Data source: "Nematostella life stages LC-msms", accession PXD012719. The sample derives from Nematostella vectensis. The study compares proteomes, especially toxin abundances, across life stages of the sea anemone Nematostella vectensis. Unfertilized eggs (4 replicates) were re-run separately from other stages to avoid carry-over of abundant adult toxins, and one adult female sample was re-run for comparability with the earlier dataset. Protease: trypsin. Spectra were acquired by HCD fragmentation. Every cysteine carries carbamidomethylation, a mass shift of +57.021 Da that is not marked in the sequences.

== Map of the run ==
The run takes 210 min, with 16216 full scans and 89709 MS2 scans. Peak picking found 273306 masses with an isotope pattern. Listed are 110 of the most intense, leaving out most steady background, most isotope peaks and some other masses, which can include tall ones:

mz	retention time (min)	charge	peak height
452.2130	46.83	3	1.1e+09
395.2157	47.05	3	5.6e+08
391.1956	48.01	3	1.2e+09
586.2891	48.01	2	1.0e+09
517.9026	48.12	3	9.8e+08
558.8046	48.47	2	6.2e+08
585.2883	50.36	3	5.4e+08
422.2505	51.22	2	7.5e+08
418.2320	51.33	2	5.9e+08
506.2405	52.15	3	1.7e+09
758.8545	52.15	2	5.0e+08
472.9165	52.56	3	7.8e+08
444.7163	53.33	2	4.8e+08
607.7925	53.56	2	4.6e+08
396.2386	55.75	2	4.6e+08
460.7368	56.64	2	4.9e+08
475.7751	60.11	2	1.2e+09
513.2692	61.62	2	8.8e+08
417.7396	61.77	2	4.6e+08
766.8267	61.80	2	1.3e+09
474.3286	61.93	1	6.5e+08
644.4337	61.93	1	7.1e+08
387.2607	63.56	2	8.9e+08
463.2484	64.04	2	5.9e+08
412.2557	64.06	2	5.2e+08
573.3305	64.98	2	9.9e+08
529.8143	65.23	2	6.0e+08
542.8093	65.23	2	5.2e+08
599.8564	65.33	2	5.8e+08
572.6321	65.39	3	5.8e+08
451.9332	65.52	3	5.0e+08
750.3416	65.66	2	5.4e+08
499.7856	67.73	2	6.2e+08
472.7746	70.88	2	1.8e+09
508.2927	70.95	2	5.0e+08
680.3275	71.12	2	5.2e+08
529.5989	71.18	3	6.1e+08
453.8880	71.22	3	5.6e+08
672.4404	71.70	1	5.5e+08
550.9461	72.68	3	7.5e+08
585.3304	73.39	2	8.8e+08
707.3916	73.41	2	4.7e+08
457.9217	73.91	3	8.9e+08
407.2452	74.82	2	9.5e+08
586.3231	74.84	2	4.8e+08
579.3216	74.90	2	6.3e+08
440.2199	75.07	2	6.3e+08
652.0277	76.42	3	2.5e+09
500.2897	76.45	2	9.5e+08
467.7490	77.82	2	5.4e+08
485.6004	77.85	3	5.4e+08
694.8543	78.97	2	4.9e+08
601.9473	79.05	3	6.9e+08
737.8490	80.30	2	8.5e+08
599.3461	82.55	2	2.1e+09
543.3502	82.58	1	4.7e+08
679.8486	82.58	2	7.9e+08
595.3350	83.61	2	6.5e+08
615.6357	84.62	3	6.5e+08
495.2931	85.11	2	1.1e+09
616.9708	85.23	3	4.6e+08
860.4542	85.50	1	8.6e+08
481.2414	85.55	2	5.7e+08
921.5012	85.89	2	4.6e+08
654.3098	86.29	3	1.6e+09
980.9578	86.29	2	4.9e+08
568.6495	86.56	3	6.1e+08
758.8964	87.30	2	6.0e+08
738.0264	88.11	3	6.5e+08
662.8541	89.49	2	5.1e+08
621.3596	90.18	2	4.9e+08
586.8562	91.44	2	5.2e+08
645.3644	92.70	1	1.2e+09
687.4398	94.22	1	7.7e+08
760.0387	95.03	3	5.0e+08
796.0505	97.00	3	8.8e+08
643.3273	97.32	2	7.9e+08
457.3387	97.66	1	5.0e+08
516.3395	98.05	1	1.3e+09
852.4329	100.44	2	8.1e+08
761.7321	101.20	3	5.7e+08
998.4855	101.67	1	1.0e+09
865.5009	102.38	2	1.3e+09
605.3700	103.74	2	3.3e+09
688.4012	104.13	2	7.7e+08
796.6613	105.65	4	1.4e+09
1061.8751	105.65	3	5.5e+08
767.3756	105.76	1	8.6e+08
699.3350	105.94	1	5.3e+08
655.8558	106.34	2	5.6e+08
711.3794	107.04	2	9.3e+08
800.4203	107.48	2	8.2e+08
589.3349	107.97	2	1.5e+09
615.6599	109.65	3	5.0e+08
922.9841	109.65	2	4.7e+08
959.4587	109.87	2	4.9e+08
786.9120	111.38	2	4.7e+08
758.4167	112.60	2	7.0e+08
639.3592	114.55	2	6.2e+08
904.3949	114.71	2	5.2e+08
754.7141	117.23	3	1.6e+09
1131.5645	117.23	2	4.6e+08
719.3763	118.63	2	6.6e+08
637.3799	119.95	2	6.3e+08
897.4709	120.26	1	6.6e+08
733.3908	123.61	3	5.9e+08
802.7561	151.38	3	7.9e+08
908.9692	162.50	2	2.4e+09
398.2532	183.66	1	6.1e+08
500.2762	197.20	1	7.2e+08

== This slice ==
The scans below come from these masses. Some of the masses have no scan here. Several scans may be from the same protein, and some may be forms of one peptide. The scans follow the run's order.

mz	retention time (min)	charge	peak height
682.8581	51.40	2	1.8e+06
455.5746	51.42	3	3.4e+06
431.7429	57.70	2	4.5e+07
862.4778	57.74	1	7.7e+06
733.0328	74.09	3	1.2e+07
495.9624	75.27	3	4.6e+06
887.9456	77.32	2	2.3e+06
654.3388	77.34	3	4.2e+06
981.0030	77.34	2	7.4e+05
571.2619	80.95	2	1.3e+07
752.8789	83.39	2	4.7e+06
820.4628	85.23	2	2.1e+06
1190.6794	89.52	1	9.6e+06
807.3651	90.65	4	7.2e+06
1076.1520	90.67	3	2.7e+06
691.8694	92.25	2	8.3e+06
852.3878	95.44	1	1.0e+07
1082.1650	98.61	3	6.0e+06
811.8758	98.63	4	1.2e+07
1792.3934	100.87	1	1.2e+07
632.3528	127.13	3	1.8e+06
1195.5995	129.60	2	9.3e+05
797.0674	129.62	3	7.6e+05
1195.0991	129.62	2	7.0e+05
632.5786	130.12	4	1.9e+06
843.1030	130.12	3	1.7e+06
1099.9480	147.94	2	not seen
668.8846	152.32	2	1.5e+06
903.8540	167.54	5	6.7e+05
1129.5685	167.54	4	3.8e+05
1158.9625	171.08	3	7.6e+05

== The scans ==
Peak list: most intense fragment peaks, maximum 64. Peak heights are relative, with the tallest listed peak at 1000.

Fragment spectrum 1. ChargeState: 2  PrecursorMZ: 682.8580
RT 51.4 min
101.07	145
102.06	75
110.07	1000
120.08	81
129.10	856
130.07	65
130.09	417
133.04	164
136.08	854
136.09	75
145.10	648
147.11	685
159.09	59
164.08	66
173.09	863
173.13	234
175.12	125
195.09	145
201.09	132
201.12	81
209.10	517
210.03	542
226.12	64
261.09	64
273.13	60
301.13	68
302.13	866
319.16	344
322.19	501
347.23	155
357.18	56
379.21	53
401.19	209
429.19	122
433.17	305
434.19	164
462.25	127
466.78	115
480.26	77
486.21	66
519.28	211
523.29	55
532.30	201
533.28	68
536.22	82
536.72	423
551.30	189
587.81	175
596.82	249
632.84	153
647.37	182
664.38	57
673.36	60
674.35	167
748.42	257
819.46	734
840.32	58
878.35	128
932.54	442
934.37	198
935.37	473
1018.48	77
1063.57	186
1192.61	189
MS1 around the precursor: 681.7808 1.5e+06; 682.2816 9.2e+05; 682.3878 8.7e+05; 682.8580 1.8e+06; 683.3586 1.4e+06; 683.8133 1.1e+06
Best candidate: TAEMLATKGDSLK (0.99)
Source protein: Glutamate dehydrogenase (NEMVEDRAFT_v1g227888, A7RFX2)
Fragment ions: {"147.11": "y1", "347.23": "y3", "462.25": "y4", "519.28": "y5", "647.37": "y6", "748.42": "y7", "819.46": "y8", "932.54": "y9", "466.78": "y9 2+", "1063.57": "y10", "532.30": "y10 2+", "1192.61": "y11", "596.82": "y11 2+", "173.09": "b2", "302.13": "b3", "433.17": "b4", "1018.48": "b10", "129.10": "y1-H2O", "130.09": "y1-NH3", "523.29": "y10-H2O 2+", "587.81": "y11-H2O 2+", "145.10": "a2", "674.35": "p-NH3 2+", "173.13": "internal SL-CO", "201.09": "internal AE", "201.12": "internal SL", "261.09": "internal EM", "102.06": "immonium E"}

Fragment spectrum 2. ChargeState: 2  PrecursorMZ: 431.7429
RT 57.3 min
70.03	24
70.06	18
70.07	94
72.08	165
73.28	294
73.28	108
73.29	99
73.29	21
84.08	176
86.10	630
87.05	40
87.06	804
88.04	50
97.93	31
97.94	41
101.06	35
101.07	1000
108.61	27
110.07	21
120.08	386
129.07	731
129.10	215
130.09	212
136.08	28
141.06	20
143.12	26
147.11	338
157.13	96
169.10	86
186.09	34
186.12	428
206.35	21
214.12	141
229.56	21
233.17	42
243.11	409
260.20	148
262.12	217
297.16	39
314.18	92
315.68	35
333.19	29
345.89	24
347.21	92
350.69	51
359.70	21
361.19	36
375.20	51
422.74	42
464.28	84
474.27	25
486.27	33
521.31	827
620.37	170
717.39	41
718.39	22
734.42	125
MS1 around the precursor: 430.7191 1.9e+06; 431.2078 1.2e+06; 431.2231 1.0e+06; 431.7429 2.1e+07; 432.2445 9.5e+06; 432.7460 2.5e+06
Best candidate: GANVGGFIK (0.99)
Source protein: Glutamate dehydrogenase (NEMVEDRAFT_v1g227888, A7RFX2)
Fragment ions: {"147.11": "y1", "260.20": "y2", "464.28": "y4", "521.31": "y5", "620.37": "y6", "734.42": "y7", "129.07": "b2", "243.11": "b3", "129.10": "y1-H2O", "130.09": "y1-NH3", "717.39": "y7-NH3", "101.07": "a2", "422.74": "p-H2O 2+", "186.09": "internal AN", "186.12": "internal NV-CO", "214.12": "internal NV", "262.12": "internal GGF", "361.19": "internal VGGF", "375.20": "internal GGFI", "72.08": "immonium V", "84.08": "immonium K-NH3", "86.10": "immonium L/I", "87.06": "immonium N", "120.08": "immonium F"}

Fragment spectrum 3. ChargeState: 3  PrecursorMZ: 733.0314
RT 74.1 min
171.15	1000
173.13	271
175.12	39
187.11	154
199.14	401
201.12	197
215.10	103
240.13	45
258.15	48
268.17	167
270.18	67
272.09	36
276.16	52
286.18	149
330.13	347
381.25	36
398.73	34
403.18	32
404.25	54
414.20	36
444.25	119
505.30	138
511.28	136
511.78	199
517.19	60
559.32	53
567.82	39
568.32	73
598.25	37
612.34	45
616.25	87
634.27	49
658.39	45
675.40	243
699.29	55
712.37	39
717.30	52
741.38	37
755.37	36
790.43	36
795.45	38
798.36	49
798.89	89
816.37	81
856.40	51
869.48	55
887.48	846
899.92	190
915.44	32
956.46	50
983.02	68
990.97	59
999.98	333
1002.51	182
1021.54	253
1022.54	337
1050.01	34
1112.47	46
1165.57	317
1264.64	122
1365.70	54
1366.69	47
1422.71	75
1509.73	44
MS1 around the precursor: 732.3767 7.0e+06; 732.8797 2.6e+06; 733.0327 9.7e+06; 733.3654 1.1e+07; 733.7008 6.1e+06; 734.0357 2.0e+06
Best candidate: VVSLSDSSGTVYDPDGITKEK (0.99)
Source protein: Glutamate dehydrogenase (NEMVEDRAFT_v1g227888, A7RFX2)
Fragment ions: {"276.16": "y2", "404.25": "y3", "505.30": "y4", "675.40": "y6", "790.43": "y7", "887.48": "y8", "444.25": "y8 2+", "1002.51": "y9", "1165.57": "y10", "1264.64": "y11", "1422.71": "y13", "755.37": "y14 2+", "798.89": "y15 2+", "856.40": "y16 2+", "899.92": "y17 2+", "956.46": "y18 2+", "999.98": "y19 2+", "199.14": "b2", "286.18": "b3", "258.15": "y2-H2O", "869.48": "y8-H2O", "990.97": "y19-H2O 2+", "268.17": "b3-H2O", "381.25": "b4-H2O", "915.44": "b10-H2O", "171.15": "a2", "173.13": "internal SL-CO", "187.11": "internal VS", "201.12": "internal SL", "403.18": "internal SLSD", "612.34": "internal PDGITK"}

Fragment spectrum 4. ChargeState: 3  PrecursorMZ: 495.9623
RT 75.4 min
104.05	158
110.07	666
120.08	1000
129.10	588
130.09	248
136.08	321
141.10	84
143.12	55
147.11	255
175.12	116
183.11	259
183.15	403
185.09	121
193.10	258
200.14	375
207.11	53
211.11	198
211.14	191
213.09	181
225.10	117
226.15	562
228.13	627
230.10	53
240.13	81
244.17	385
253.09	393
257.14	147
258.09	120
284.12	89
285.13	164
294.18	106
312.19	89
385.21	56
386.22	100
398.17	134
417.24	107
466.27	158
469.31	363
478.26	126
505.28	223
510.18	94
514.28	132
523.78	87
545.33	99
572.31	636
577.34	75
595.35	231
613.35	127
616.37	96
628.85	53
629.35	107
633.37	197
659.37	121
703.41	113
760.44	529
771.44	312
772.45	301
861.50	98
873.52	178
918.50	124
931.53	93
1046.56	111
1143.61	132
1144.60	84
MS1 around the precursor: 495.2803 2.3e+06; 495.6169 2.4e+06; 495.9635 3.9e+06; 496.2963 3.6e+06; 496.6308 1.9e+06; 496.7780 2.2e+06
Best candidate: PLTTTVIGSFPKPK (0.99)
Source protein: Cobalamin-independent methionine synthase MetE C-terminal/archaeal domain-containing protein (NEMVEDRAFT_v1g238554, A7RIK3)
Fragment ions: {"147.11": "y1", "244.17": "y2", "469.31": "y4", "616.37": "y5", "703.41": "y6", "760.44": "y7", "873.52": "y8", "211.14": "b2", "312.19": "b3", "514.28": "b5", "613.35": "b6", "129.10": "y1-H2O", "130.09": "y1-NH3", "226.15": "y2-H2O", "629.35": "y12-H2O 2+", "294.18": "b3-H2O", "595.35": "b6-H2O", "183.15": "a2", "120.08": "immonium F"}

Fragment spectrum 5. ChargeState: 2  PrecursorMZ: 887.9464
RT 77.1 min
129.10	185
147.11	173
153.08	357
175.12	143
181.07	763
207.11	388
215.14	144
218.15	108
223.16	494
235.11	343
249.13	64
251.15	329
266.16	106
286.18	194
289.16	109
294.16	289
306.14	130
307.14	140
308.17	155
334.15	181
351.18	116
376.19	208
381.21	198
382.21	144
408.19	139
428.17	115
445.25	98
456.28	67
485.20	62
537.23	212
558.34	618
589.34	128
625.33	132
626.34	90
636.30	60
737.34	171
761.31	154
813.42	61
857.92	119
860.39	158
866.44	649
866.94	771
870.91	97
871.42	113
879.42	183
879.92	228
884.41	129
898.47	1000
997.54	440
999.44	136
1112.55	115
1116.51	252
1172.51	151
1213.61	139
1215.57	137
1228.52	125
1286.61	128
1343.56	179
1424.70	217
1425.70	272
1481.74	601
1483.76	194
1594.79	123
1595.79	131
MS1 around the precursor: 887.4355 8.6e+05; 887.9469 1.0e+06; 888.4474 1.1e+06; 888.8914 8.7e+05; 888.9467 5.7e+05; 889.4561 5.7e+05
Best candidate: [+43.0058]-HIGPNTDVPAGDIGVGGR (0.90)
Source protein: Glutamate dehydrogenase (NEMVEDRAFT_v1g227888, A7RFX2)
Fragment ions: {"175.12": "y1", "289.16": "y3", "445.25": "y5", "558.34": "y6", "898.47": "y10", "997.54": "y11", "1213.61": "y13", "1424.70": "y15", "1481.74": "y16", "1594.79": "y17", "181.07": "b1", "294.16": "b2", "351.18": "b3", "761.31": "b7-NH3", "860.39": "b8-NH3", "153.08": "a1", "266.16": "a2", "879.42": "p-NH3 2+", "428.17": "internal PNTD", "879.92": "p-NH3 2+ isotope", "1425.70": "y15 isotope", "1595.79": "y17 isotope"}

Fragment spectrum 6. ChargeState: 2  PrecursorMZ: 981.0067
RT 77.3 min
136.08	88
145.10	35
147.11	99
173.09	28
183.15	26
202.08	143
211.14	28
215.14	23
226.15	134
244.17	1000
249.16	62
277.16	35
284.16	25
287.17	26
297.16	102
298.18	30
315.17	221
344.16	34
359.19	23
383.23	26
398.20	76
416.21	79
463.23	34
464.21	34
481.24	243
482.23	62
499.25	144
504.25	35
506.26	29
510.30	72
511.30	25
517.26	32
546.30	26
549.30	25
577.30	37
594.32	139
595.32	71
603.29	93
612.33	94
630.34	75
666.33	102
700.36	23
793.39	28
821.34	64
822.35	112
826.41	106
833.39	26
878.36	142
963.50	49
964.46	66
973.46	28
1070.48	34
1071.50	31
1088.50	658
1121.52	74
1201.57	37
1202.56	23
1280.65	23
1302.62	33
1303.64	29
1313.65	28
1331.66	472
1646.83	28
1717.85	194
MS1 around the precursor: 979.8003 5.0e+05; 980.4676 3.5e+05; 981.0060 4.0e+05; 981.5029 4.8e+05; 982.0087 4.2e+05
Best candidate: NSLTTLPLGGGKGGSDFDPK (0.99)
Source protein: Glutamate dehydrogenase (NEMVEDRAFT_v1g227888, A7RFX2)
Fragment ions: {"147.11": "y1", "244.17": "y2", "359.19": "y3", "506.26": "y4", "822.35": "y8", "504.25": "y10 2+", "1121.52": "y12", "1331.66": "y14", "666.33": "y14 2+", "1646.83": "y17", "202.08": "b2", "315.17": "b3", "416.21": "b4", "517.26": "b5", "630.34": "b6", "1717.85": "b18", "226.15": "y2-H2O", "1313.65": "y14-H2O", "297.16": "b3-H2O", "398.20": "b4-H2O", "499.25": "b5-H2O", "612.33": "b6-H2O", "793.39": "b17-NH3 2+", "287.17": "a3", "183.15": "internal LP-CO", "211.14": "internal LP", "215.14": "internal LT", "510.30": "internal PLGGGK"}

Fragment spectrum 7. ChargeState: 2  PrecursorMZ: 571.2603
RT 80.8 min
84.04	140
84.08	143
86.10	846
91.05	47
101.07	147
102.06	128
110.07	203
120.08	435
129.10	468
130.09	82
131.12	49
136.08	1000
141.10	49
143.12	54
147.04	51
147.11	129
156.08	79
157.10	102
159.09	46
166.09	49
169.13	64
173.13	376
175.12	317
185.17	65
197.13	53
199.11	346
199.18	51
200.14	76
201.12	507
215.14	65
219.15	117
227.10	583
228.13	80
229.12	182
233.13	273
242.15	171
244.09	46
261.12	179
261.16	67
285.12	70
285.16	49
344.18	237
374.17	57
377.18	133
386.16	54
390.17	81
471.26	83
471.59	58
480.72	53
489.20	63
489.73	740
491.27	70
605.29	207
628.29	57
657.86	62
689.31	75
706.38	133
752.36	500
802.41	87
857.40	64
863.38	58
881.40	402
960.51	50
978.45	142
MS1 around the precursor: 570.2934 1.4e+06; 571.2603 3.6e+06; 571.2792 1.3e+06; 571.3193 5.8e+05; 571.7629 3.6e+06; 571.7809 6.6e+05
Best candidate: YPEFDLSDR (0.99)
Source protein: Protein DEK (NEMVEDRAFT_v1g48067, A7SFQ3)
Fragment ions: {"175.12": "y1", "377.18": "y3", "605.29": "y5", "752.36": "y6", "881.40": "y7", "978.45": "y8", "489.73": "y8 2+", "261.12": "b2", "390.17": "b3", "863.38": "y7-H2O", "480.72": "y8-H2O 2+", "233.13": "a2", "173.13": "internal LS-CO", "199.11": "internal PE-CO", "201.12": "internal LS", "227.10": "internal PE", "229.12": "internal DL", "374.17": "internal PEF", "489.20": "internal PEFD", "689.31": "internal PEFDLS", "84.04": "immonium E-H2O", "86.10": "immonium L/I", "102.06": "immonium E", "120.08": "immonium F", "136.08": "immonium Y"}

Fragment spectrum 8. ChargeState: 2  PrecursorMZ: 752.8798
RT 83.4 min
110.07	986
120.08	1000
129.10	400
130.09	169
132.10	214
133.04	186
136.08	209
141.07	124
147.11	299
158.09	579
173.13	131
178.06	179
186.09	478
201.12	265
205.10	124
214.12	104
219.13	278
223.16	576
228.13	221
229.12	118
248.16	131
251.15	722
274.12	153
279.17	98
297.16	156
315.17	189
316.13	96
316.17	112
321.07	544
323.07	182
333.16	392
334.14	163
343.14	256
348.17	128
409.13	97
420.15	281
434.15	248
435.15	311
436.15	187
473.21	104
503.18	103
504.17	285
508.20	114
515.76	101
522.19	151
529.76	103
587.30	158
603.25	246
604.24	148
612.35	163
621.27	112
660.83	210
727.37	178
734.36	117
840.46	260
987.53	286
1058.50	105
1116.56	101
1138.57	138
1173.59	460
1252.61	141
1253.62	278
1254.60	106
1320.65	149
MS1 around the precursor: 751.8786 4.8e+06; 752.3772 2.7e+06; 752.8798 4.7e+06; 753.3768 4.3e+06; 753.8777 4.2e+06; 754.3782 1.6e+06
Best candidate: HLDGIDFENLTTK at M+2 (0.50); or something else (0.50)
Source protein: Cobalamin-independent methionine synthase MetE C-terminal/archaeal domain-containing protein (NEMVEDRAFT_v1g238554, A7RIK3), if the peptide is right
Fragment ions: {"147.11": "y1", "248.16": "y2", "1252.61": "y11", "251.15": "b2", "129.10": "y1-H2O", "130.09": "y1-NH3", "348.17": "b3-H2O", "223.16": "a2", "110.07": "immonium H", "120.08": "immonium F", "1253.62": "y11 isotope"}

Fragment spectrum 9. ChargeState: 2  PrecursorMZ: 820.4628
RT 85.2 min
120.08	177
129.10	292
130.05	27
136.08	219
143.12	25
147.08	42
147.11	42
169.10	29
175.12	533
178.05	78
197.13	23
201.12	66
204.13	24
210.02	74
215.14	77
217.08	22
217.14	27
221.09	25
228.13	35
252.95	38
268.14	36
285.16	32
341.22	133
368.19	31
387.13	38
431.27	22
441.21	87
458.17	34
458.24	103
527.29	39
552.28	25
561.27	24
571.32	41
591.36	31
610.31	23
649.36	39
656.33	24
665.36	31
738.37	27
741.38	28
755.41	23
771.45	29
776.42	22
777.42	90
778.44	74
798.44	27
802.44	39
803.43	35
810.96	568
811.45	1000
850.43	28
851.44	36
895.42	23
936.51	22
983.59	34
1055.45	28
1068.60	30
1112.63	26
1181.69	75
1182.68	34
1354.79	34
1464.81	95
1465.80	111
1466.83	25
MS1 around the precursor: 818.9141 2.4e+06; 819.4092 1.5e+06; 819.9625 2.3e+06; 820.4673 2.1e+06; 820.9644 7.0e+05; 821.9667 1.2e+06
Best candidate: QRLEEVLTVLPADR at M+1 (0.99)
Source protein: Cobalamin-independent methionine synthase MetE C-terminal/archaeal domain-containing protein (NEMVEDRAFT_v1g238554, A7RIK3)
Fragment ions: {"175.12": "y1", "458.24": "y4", "571.32": "y5", "771.45": "y7", "983.59": "y9", "1112.63": "y10", "285.16": "b2", "527.29": "b4", "656.33": "b5", "755.41": "b6", "1068.60": "b9", "1181.69": "b10", "591.36": "b10 2+", "1464.81": "b13", "441.21": "y4-NH3", "268.14": "b2-NH3", "738.37": "b6-NH3", "810.96": "p-H2O 2+", "811.45": "p-NH3 2+", "169.10": "internal PA", "197.13": "internal LT-H2O", "201.12": "internal TV", "215.14": "internal LT"}

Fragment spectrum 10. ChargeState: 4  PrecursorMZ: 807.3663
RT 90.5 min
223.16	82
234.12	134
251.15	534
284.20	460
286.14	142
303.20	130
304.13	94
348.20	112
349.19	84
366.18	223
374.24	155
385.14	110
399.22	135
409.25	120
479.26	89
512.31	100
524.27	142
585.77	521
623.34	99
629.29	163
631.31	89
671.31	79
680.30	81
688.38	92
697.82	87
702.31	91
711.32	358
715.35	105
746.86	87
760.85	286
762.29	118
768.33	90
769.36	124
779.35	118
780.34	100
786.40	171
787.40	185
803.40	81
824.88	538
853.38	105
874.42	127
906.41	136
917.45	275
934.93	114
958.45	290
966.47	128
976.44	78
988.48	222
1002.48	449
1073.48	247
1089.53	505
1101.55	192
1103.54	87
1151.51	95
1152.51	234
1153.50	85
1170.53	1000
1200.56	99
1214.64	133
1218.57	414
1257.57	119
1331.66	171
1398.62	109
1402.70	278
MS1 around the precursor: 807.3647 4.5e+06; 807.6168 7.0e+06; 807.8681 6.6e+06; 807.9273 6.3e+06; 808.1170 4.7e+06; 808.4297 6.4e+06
Best candidate: LHDIMENIHGTCVQYGTSPDGDYVDYVK (0.99)
Source protein: Glutamate dehydrogenase (NEMVEDRAFT_v1g227888, A7RFX2)
Fragment ions: {"409.25": "y3", "524.27": "y4", "623.34": "y5", "786.40": "y6", "958.45": "y8", "1073.48": "y9", "1170.53": "y10", "585.77": "y10 2+", "1257.57": "y11", "629.29": "y11 2+", "251.15": "b2", "366.18": "b3", "479.26": "b4", "853.38": "b7", "966.47": "b8", "631.31": "b11 2+", "711.32": "b12 2+", "760.85": "b13 2+", "824.88": "b14 2+", "906.41": "b15 2+", "934.93": "b16 2+", "1152.51": "y10-H2O", "1153.50": "y10-NH3", "702.31": "b12-H2O 2+", "976.44": "b17-H2O 2+", "223.16": "a2", "286.14": "internal TSP", "385.14": "internal PDGD"}

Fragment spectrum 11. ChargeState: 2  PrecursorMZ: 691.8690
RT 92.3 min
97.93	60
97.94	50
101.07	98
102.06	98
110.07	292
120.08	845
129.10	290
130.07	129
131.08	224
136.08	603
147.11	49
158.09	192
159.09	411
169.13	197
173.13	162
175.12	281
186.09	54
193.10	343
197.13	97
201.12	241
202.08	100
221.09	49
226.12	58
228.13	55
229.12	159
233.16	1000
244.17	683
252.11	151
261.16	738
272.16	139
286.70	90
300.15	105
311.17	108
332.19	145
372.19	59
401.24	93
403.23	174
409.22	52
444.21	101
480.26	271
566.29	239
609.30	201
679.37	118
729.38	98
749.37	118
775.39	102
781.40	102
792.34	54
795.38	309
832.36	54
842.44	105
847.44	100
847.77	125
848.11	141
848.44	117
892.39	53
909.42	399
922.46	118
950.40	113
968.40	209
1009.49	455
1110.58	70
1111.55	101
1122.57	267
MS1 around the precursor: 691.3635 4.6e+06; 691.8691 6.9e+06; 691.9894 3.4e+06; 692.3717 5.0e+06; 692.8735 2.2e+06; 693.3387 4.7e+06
Best candidate: FLISDQLYANAK (0.99)
Source protein: Prefoldin subunit 3 (NEMVEDRAFT_v1g176056, A7T0Y5)
Fragment ions: {"147.11": "y1", "332.19": "y3", "403.23": "y4", "566.29": "y5", "679.37": "y6", "922.46": "y8", "1009.49": "y9", "1122.57": "y10", "261.16": "b2", "129.10": "y1-H2O", "201.12": "y2-NH3", "233.16": "a2", "444.21": "internal ISDQ", "101.07": "immonium Q", "120.08": "immonium F", "136.08": "immonium Y"}

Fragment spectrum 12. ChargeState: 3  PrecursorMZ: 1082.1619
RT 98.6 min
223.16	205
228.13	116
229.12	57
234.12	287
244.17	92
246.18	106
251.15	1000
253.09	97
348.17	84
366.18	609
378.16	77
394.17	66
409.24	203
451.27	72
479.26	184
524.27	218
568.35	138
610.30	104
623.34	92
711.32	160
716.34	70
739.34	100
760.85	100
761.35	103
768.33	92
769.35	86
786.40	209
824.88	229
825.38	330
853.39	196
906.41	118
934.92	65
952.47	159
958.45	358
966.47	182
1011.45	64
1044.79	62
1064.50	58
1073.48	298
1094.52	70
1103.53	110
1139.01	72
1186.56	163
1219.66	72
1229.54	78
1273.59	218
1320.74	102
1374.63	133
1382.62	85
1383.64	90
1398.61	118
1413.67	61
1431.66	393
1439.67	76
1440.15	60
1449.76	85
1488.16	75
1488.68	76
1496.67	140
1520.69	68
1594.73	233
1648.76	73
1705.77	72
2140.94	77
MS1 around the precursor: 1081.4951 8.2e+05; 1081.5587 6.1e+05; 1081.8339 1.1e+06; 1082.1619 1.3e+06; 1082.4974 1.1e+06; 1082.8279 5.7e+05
Best candidate: LHDIMENIHGTCVQYGTSP[+15.9949]DGDYVDYVK at M+2 (0.90)
Source protein: Glutamate dehydrogenase (NEMVEDRAFT_v1g227888, A7RFX2)
Fragment ions: {"246.18": "y2", "409.24": "y3", "524.27": "y4", "623.34": "y5", "786.40": "y6", "958.45": "y8", "1073.48": "y9", "251.15": "b2", "366.18": "b3", "479.26": "b4", "610.30": "b5", "739.34": "b6", "853.39": "b7", "966.47": "b8", "1103.53": "b9", "711.32": "b12 2+", "1520.69": "b13", "760.85": "b13 2+", "1648.76": "b14", "824.88": "b14 2+", "906.41": "b15 2+", "934.92": "b16 2+", "348.17": "b3-H2O", "223.16": "a2", "451.27": "a4", "228.13": "internal NI", "229.12": "internal DI", "253.09": "internal HD", "378.16": "internal DYV", "761.35": "b13 2+ isotope", "825.38": "b14 2+ isotope"}

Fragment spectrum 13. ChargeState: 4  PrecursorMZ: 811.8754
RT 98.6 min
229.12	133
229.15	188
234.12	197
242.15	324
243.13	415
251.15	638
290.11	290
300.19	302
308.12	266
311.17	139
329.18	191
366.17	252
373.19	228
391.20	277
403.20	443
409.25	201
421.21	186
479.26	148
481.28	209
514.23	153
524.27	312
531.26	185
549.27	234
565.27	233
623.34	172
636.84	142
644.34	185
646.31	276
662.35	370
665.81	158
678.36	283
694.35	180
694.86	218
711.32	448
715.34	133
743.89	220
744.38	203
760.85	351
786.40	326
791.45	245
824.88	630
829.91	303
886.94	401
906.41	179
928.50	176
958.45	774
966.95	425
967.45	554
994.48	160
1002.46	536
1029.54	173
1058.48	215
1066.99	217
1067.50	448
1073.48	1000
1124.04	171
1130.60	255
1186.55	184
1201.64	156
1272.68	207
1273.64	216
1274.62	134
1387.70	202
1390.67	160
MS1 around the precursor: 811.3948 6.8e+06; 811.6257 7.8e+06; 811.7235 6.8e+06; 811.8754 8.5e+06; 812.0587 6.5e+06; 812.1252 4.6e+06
Best candidate: LHDIMENIHGTCVQYGTSP[+15.9949]DGDYVDYVK at M+2 (0.90)
Source protein: Glutamate dehydrogenase (NEMVEDRAFT_v1g227888, A7RFX2)
Fragment ions: {"409.25": "y3", "524.27": "y4", "623.34": "y5", "786.40": "y6", "958.45": "y8", "1073.48": "y9", "251.15": "b2", "366.17": "b3", "479.26": "b4", "711.32": "b12 2+", "760.85": "b13 2+", "824.88": "b14 2+", "906.41": "b15 2+", "229.15": "y2-NH3"}

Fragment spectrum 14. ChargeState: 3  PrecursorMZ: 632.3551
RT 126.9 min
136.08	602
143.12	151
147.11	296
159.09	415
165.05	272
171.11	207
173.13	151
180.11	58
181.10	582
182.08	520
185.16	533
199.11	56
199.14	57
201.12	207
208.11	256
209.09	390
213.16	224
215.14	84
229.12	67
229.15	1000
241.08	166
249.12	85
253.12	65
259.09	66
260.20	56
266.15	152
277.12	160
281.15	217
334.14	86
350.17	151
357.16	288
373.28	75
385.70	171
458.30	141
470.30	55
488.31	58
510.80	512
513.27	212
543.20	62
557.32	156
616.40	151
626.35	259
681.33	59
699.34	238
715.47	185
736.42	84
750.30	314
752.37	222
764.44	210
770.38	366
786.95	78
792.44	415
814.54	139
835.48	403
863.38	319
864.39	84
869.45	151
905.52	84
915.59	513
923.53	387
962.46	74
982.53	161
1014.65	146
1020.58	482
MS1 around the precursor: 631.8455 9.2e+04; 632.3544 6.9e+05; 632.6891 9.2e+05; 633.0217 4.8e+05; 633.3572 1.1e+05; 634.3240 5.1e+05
Best candidate: QPPTNDDLVTVVKDLLK (0.99)
Source protein: Protein DEK (NEMVEDRAFT_v1g48067, A7SFQ3)
Fragment ions: {"147.11": "y1", "260.20": "y2", "373.28": "y3", "488.31": "y4", "616.40": "y5", "715.47": "y6", "814.54": "y7", "915.59": "y8", "458.30": "y8 2+", "1014.65": "y9", "736.42": "y13 2+", "786.95": "y14 2+", "835.48": "y15 2+", "557.32": "y15 3+", "470.30": "y4-H2O", "208.11": "b2-H2O", "209.09": "b2-NH3", "750.30": "b7-H2O", "962.46": "b9-H2O", "626.35": "p-H2O 3+", "543.20": "internal PTNDD"}

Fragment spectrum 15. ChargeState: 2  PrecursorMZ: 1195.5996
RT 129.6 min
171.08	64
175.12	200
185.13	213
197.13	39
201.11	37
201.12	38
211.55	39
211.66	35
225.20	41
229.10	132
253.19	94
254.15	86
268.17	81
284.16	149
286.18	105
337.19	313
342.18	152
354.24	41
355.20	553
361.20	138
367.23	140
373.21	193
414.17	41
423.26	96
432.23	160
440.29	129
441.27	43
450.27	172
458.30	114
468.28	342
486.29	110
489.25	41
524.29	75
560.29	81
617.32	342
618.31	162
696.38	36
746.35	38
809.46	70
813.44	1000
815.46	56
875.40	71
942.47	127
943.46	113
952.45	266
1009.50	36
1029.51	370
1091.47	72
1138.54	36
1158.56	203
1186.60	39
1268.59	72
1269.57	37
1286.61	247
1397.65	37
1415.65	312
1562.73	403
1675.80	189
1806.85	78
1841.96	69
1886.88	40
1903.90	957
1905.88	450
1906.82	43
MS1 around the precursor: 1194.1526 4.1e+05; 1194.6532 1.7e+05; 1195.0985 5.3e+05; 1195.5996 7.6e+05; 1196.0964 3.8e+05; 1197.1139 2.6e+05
Best candidate: ALTSLPMLFEQESEPVGQAWR at M+1 (0.99)
Source protein: RRM domain-containing protein (NEMVEDRAFT_v1g210983, A7SEF0)
Fragment ions: {"175.12": "y1", "361.20": "y2", "432.23": "y3", "560.29": "y4", "617.32": "y5", "813.44": "y7", "942.47": "y8", "1029.51": "y9", "1158.56": "y10", "1286.61": "y11", "1415.65": "y12", "1562.73": "y13", "1675.80": "y14", "1806.85": "y15", "1903.90": "y16", "952.45": "y16 2+", "185.13": "b2", "286.18": "b3", "373.21": "b4", "486.29": "b5", "1268.59": "y11-H2O", "1269.57": "y11-NH3", "1397.65": "y12-H2O", "1886.88": "y16-NH3", "268.17": "b3-H2O", "355.20": "b4-H2O", "468.28": "b5-H2O", "696.38": "b7-H2O", "809.46": "b8-H2O", "458.30": "a5", "1186.60": "p-NH3 2+", "197.13": "internal PV", "201.11": "internal PM-CO", "201.12": "internal SL", "229.10": "internal PM", "254.15": "internal PVG", "342.18": "internal LPM", "489.25": "internal PMLF", "746.35": "internal PMLFEQ"}

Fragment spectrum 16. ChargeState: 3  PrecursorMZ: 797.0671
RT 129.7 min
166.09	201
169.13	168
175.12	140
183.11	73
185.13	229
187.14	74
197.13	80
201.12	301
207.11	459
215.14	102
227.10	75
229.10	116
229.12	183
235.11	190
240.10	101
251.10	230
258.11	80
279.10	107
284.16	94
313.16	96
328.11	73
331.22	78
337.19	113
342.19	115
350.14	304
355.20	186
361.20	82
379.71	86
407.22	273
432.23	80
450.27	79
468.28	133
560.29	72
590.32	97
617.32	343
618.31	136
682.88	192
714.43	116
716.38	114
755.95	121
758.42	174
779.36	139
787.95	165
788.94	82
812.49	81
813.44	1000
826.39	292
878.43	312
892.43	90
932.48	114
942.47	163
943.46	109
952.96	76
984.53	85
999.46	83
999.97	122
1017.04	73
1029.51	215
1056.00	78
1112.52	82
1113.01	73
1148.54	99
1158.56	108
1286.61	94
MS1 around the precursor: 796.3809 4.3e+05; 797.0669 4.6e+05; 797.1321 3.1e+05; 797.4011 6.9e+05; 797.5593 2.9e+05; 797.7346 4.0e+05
Best candidate: ALTSLPMLFEQESEPVGQAWR (0.99)
Source protein: RRM domain-containing protein (NEMVEDRAFT_v1g210983, A7SEF0)
Fragment ions: {"175.12": "y1", "361.20": "y2", "432.23": "y3", "560.29": "y4", "617.32": "y5", "716.38": "y6", "813.44": "y7", "407.22": "y7 2+", "942.47": "y8", "1029.51": "y9", "1158.56": "y10", "1286.61": "y11", "185.13": "b2", "943.46": "y16-H2O 2+", "355.20": "b4-H2O", "468.28": "b5-H2O", "342.19": "internal LPM"}

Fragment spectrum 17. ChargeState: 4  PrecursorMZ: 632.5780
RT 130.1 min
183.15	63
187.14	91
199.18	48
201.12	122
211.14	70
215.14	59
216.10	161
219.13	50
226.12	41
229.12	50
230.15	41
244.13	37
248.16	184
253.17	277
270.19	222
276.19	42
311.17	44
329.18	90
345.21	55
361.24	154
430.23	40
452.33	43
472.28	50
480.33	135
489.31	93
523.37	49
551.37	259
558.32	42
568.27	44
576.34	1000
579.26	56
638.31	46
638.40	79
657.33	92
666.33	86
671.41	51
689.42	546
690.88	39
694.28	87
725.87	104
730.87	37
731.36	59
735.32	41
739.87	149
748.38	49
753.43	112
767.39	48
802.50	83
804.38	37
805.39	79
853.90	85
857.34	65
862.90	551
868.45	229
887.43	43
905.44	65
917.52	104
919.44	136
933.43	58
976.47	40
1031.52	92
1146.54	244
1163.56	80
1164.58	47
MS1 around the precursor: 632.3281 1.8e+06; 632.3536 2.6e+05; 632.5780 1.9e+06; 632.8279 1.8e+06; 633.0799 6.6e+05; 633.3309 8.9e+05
Best candidate: LRPLASDDYN[+0.9840]KGFMDLLSQLTK at M+1 (0.90)
Source protein: Glucosamine 6-phosphate N-acetyltransferase (NEMVEDRAFT_v1g107874, A7S7U8)
Fragment ions: {"248.16": "y2", "361.24": "y3", "489.31": "y4", "576.34": "y5", "689.42": "y6", "345.21": "y6 2+", "802.50": "y7", "917.52": "y8", "690.88": "y12 2+", "270.19": "b2", "480.33": "b4", "551.37": "b5", "276.19": "b5 2+", "638.40": "b6", "753.43": "b7", "868.45": "b8", "1031.52": "b9", "1146.54": "b10", "666.33": "b12 2+", "739.87": "b13 2+", "805.39": "b14 2+", "862.90": "b15 2+", "919.44": "b16 2+", "230.15": "y2-H2O", "472.28": "y4-NH3", "558.32": "y5-H2O", "671.41": "y6-H2O", "253.17": "b2-NH3", "657.33": "b12-H2O 2+", "730.87": "b13-H2O 2+", "853.90": "b15-H2O 2+", "452.33": "a4", "523.37": "a5", "183.15": "internal PL-CO", "187.14": "internal LT-CO", "201.12": "internal LS", "211.14": "internal PL", "215.14": "internal LT", "216.10": "internal SQ", "229.12": "internal DL", "244.13": "internal N[+0.9840]K", "311.17": "internal LSQ-H2O", "329.18": "internal LSQ", "430.23": "internal SQLT", "731.36": "b13-H2O 2+ isotope"}

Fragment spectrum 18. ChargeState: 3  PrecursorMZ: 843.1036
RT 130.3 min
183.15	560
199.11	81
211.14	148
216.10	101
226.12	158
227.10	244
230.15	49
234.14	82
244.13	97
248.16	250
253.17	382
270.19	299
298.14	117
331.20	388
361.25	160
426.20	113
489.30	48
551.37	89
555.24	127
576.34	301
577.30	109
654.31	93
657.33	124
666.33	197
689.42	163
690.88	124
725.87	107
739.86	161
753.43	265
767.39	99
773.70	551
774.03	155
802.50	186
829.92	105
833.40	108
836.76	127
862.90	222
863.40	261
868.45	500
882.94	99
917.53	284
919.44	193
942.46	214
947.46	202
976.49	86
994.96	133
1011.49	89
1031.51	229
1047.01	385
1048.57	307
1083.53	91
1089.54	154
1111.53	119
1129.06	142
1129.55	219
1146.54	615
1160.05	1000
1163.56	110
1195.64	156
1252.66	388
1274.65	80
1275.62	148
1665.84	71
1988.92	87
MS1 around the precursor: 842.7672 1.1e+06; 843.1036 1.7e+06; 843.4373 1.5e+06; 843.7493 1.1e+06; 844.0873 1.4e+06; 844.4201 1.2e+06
Best candidate: LRPLASDDYN[+0.9840]KGFMDLLSQLTK at M+1 (0.90)
Source protein: Glucosamine 6-phosphate N-acetyltransferase (NEMVEDRAFT_v1g107874, A7S7U8)
Fragment ions: {"248.16": "y2", "361.25": "y3", "489.30": "y4", "576.34": "y5", "689.42": "y6", "802.50": "y7", "917.53": "y8", "1048.57": "y9", "1195.64": "y10", "1252.66": "y11", "690.88": "y12 2+", "829.92": "y14 2+", "1129.06": "y20 2+", "270.19": "b2", "551.37": "b5", "753.43": "b7", "868.45": "b8", "1031.51": "b9", "1146.54": "b10", "1274.65": "b11", "666.33": "b12 2+", "739.86": "b13 2+", "862.90": "b15 2+", "919.44": "b16 2+", "1083.53": "b19 2+", "230.15": "y2-H2O", "253.17": "b2-NH3", "657.33": "b12-H2O 2+", "836.76": "p-H2O 3+", "183.15": "internal PL-CO", "211.14": "internal PL", "216.10": "internal SQ", "244.13": "internal N[+0.9840]K", "863.40": "b15 2+ isotope", "1129.55": "y20 2+ isotope"}

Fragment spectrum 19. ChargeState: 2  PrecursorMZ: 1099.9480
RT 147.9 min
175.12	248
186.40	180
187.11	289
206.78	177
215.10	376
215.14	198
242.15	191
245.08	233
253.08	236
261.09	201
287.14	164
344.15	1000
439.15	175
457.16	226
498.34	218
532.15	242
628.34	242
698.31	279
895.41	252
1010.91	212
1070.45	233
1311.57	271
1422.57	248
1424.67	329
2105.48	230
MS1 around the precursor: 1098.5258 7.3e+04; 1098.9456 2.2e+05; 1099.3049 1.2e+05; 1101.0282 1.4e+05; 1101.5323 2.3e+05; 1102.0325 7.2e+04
Best candidate: none found

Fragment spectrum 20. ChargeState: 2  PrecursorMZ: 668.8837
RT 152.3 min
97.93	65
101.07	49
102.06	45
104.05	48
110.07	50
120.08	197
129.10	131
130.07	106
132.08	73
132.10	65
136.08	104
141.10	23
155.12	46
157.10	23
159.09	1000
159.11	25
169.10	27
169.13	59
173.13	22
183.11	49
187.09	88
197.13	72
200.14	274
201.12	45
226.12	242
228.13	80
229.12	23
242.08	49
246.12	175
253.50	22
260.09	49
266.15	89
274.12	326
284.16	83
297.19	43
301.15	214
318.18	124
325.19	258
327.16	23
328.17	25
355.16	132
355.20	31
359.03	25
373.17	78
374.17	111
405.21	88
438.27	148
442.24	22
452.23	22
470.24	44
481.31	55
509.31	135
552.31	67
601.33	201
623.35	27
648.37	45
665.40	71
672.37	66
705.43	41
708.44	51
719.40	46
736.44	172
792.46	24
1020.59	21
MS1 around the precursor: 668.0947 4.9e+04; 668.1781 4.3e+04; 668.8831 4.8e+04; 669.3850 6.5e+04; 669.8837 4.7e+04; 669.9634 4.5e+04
Best candidate: NLPQVLAPVSWL (0.99)
Source protein: THAP4-like heme-binding domain-containing protein (NEMVEDRAFT_v1g186309, A7S6K2)
Fragment ions: {"132.10": "y1", "318.18": "y2", "405.21": "y3", "601.33": "y5", "672.37": "y6", "228.13": "b2", "325.19": "b3", "552.31": "b5", "665.40": "b6", "736.44": "b7", "648.37": "b6-NH3", "719.40": "b7-NH3", "200.14": "a2", "297.19": "a3", "708.44": "a7", "141.10": "internal AP-CO", "169.10": "internal AP", "169.13": "internal PV-CO", "197.13": "internal PV", "226.12": "internal PQ", "246.12": "internal SW-CO", "266.15": "internal PVS-H2O", "274.12": "internal SW", "284.16": "internal PVS", "355.20": "internal APVS", "438.27": "internal LPQV", "470.24": "internal PVSW", "509.31": "internal PQVLA", "101.07": "immonium Q", "159.09": "immonium W"}

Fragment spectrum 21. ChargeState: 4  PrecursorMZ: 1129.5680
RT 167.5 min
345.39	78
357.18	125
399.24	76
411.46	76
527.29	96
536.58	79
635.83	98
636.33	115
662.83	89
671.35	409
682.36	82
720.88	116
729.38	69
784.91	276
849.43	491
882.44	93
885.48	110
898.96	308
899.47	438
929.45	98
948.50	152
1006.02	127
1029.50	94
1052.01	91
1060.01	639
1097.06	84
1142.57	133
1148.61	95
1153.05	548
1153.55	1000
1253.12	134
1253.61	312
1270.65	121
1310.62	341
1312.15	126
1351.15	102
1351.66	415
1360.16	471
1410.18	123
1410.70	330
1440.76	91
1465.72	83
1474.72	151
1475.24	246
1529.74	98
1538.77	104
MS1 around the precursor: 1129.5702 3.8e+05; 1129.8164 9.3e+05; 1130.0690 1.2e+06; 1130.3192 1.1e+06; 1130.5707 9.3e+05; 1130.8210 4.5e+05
Best candidate: RKNPGEAEFLQAVQEVVDSIWPYLQEHPEYFNANILDR (0.90)
Source protein: Glutamate dehydrogenase (NEMVEDRAFT_v1g227888, A7RFX2)
Fragment ions: {"1351.66": "y11", "1060.01": "y17 2+", "1153.05": "y18 2+", "1253.12": "y20 2+", "1310.62": "y21 2+", "1360.16": "y22 2+", "399.24": "b3", "682.36": "b6", "882.44": "b8", "1029.50": "b9", "1270.65": "b11", "635.83": "b11 2+", "671.35": "b12 2+", "1440.76": "b13", "720.88": "b13 2+", "784.91": "b14 2+", "849.43": "b15 2+", "898.96": "b16 2+", "948.50": "b17 2+", "1006.02": "b18 2+", "1351.15": "y22-H2O 2+", "1529.74": "y25-NH3 2+", "1253.61": "b11-NH3", "662.83": "b12-NH3 2+", "1097.06": "b20-H2O 2+", "357.18": "internal VQE", "636.33": "b11 2+ isotope", "899.47": "b16 2+ isotope", "1153.55": "y18 2+ isotope"}

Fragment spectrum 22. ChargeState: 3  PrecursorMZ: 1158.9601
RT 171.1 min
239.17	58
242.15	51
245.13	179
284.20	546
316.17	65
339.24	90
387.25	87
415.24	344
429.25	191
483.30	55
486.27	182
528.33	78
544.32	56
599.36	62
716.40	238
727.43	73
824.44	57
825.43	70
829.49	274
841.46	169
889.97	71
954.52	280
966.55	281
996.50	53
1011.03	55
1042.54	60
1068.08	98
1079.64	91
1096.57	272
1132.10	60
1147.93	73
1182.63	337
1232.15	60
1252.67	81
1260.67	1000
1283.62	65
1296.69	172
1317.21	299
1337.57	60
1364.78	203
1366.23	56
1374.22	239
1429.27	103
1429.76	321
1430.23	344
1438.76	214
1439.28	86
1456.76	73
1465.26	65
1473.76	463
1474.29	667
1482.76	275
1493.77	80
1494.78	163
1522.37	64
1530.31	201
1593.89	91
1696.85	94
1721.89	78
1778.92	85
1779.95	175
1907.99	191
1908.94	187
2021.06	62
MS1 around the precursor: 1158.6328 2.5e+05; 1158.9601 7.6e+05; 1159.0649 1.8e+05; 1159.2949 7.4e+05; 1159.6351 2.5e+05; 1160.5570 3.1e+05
Best candidate: VALMLAQNIGVTELLEGEVEGEVLHLTAQAIGR at M+1 (0.99)
Source protein: THAP4-like heme-binding domain-containing protein (NEMVEDRAFT_v1g186309, A7S6K2)
Fragment ions: {"544.32": "y5", "716.40": "y7", "829.49": "y8", "966.55": "y9", "1079.64": "y10", "1364.78": "y13", "1721.89": "y16", "1778.92": "y17", "889.97": "y17 2+", "1907.99": "y18", "2021.06": "y19", "1011.03": "y19 2+", "1132.10": "y21 2+", "1182.63": "y22 2+", "1232.15": "y23 2+", "1260.67": "y24 2+", "1317.21": "y25 2+", "1374.22": "y26 2+", "1473.76": "y28 2+", "1530.31": "y29 2+", "284.20": "b3", "415.24": "b4", "528.33": "b5", "599.36": "b6", "727.43": "b7", "841.46": "b8", "1429.27": "y27-H2O 2+", "1429.76": "y27-NH3 2+", "1465.26": "y28-NH3 2+", "824.44": "b8-NH3", "1456.76": "b28-H2O 2+", "242.15": "internal AIG", "245.13": "internal LM", "316.17": "internal ALM", "429.25": "internal ALML"}

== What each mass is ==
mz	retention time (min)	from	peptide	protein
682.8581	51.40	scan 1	TAEMLATKGDSLK	Glutamate dehydrogenase (A7RFX2)
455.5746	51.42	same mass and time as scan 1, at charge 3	TAEMLATKGDSLK	Glutamate dehydrogenase (A7RFX2)
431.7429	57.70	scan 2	GANVGGFIK	Glutamate dehydrogenase (A7RFX2)
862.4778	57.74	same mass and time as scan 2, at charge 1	GANVGGFIK	Glutamate dehydrogenase (A7RFX2)
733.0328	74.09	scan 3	VVSLSDSSGTVYDPDGITKEK	Glutamate dehydrogenase (A7RFX2)
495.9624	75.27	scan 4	PLTTTVIGSFPKPK	Cobalamin-independent methionine synthase MetE C-terminal/archaeal domain-containing protein (A7RIK3)
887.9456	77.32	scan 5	[+43.0058]-HIGPNTDVPAGDIGVGGR	Glutamate dehydrogenase (A7RFX2)
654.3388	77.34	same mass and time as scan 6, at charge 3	NSLTTLPLGGGKGGSDFDPK	Glutamate dehydrogenase (A7RFX2)
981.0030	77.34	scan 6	NSLTTLPLGGGKGGSDFDPK	Glutamate dehydrogenase (A7RFX2)
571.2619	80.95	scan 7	YPEFDLSDR	Protein DEK (A7SFQ3)
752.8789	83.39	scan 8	HLDGIDFENLTTK at M+2 (uncertain)	Cobalamin-independent methionine synthase MetE C-terminal/archaeal domain-containing protein (A7RIK3), if the peptide is right
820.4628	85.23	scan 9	QRLEEVLTVLPADR at M+1	Cobalamin-independent methionine synthase MetE C-terminal/archaeal domain-containing protein (A7RIK3)
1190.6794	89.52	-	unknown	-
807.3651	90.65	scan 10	LHDIMENIHGTCVQYGTSPDGDYVDYVK	Glutamate dehydrogenase (A7RFX2)
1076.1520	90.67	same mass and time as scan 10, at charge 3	LHDIMENIHGTCVQYGTSPDGDYVDYVK	Glutamate dehydrogenase (A7RFX2)
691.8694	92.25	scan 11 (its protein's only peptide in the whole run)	FLISDQLYANAK	Prefoldin subunit 3 (A7T0Y5) (rests on one peptide)
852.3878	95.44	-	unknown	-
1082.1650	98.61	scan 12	LHDIMENIHGTCVQYGTSP[+15.9949]DGDYVDYVK at M+2	Glutamate dehydrogenase (A7RFX2)
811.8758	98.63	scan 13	LHDIMENIHGTCVQYGTSP[+15.9949]DGDYVDYVK at M+2	Glutamate dehydrogenase (A7RFX2)
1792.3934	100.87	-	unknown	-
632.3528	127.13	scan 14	QPPTNDDLVTVVKDLLK	Protein DEK (A7SFQ3)
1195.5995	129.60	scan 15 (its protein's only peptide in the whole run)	ALTSLPMLFEQESEPVGQAWR at M+1	RRM domain-containing protein (A7SEF0) (rests on one peptide)
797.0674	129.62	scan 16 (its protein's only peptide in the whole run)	ALTSLPMLFEQESEPVGQAWR	RRM domain-containing protein (A7SEF0) (rests on one peptide)
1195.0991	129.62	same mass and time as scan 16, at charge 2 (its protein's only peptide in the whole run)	ALTSLPMLFEQESEPVGQAWR	RRM domain-containing protein (A7SEF0) (rests on one peptide)
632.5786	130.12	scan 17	LRPLASDDYN[+0.9840]KGFMDLLSQLTK at M+1	Glucosamine 6-phosphate N-acetyltransferase (A7S7U8)
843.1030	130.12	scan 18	LRPLASDDYN[+0.9840]KGFMDLLSQLTK at M+1	Glucosamine 6-phosphate N-acetyltransferase (A7S7U8)
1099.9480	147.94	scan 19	unknown	-
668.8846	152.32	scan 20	NLPQVLAPVSWL	THAP4-like heme-binding domain-containing protein (A7S6K2)
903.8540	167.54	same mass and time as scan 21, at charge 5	RKNPGEAEFLQAVQEVVDSIWPYLQEHPEYFNANILDR	Glutamate dehydrogenase (A7RFX2)
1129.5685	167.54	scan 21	RKNPGEAEFLQAVQEVVDSIWPYLQEHPEYFNANILDR	Glutamate dehydrogenase (A7RFX2)
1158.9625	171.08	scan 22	VALMLAQNIGVTELLEGEVEGEVLHLTAQAIGR at M+1	THAP4-like heme-binding domain-containing protein (A7S6K2)

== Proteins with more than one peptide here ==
- Scans 1, 2, 3, 5, 6, 10, 12, 13 and 21: 7 peptides of Glutamate dehydrogenase (NEMVEDRAFT_v1g227888, A7RFX2). These scans cover residues 22-59, 123-142, 163-180, 225-237, 264-284 and 408-444 of its 455 residues.
- Scans 4 and 9: 2 peptides of Cobalamin-independent methionine synthase MetE C-terminal/archaeal domain-containing protein (NEMVEDRAFT_v1g238554, A7RIK3). These scans cover residues 2-15 and 301-314 of its 345 residues. Scan 8 may belong here too.
- Scans 7 and 14: 2 peptides of Protein DEK (NEMVEDRAFT_v1g48067, A7SFQ3). These scans cover residues 14-30 and 50-58 of its 69 residues.
- Scans 20 and 22: 2 peptides of THAP4-like heme-binding domain-containing protein (NEMVEDRAFT_v1g186309, A7S6K2). These scans cover residues 10-21 and 86-118 of its 169 residues.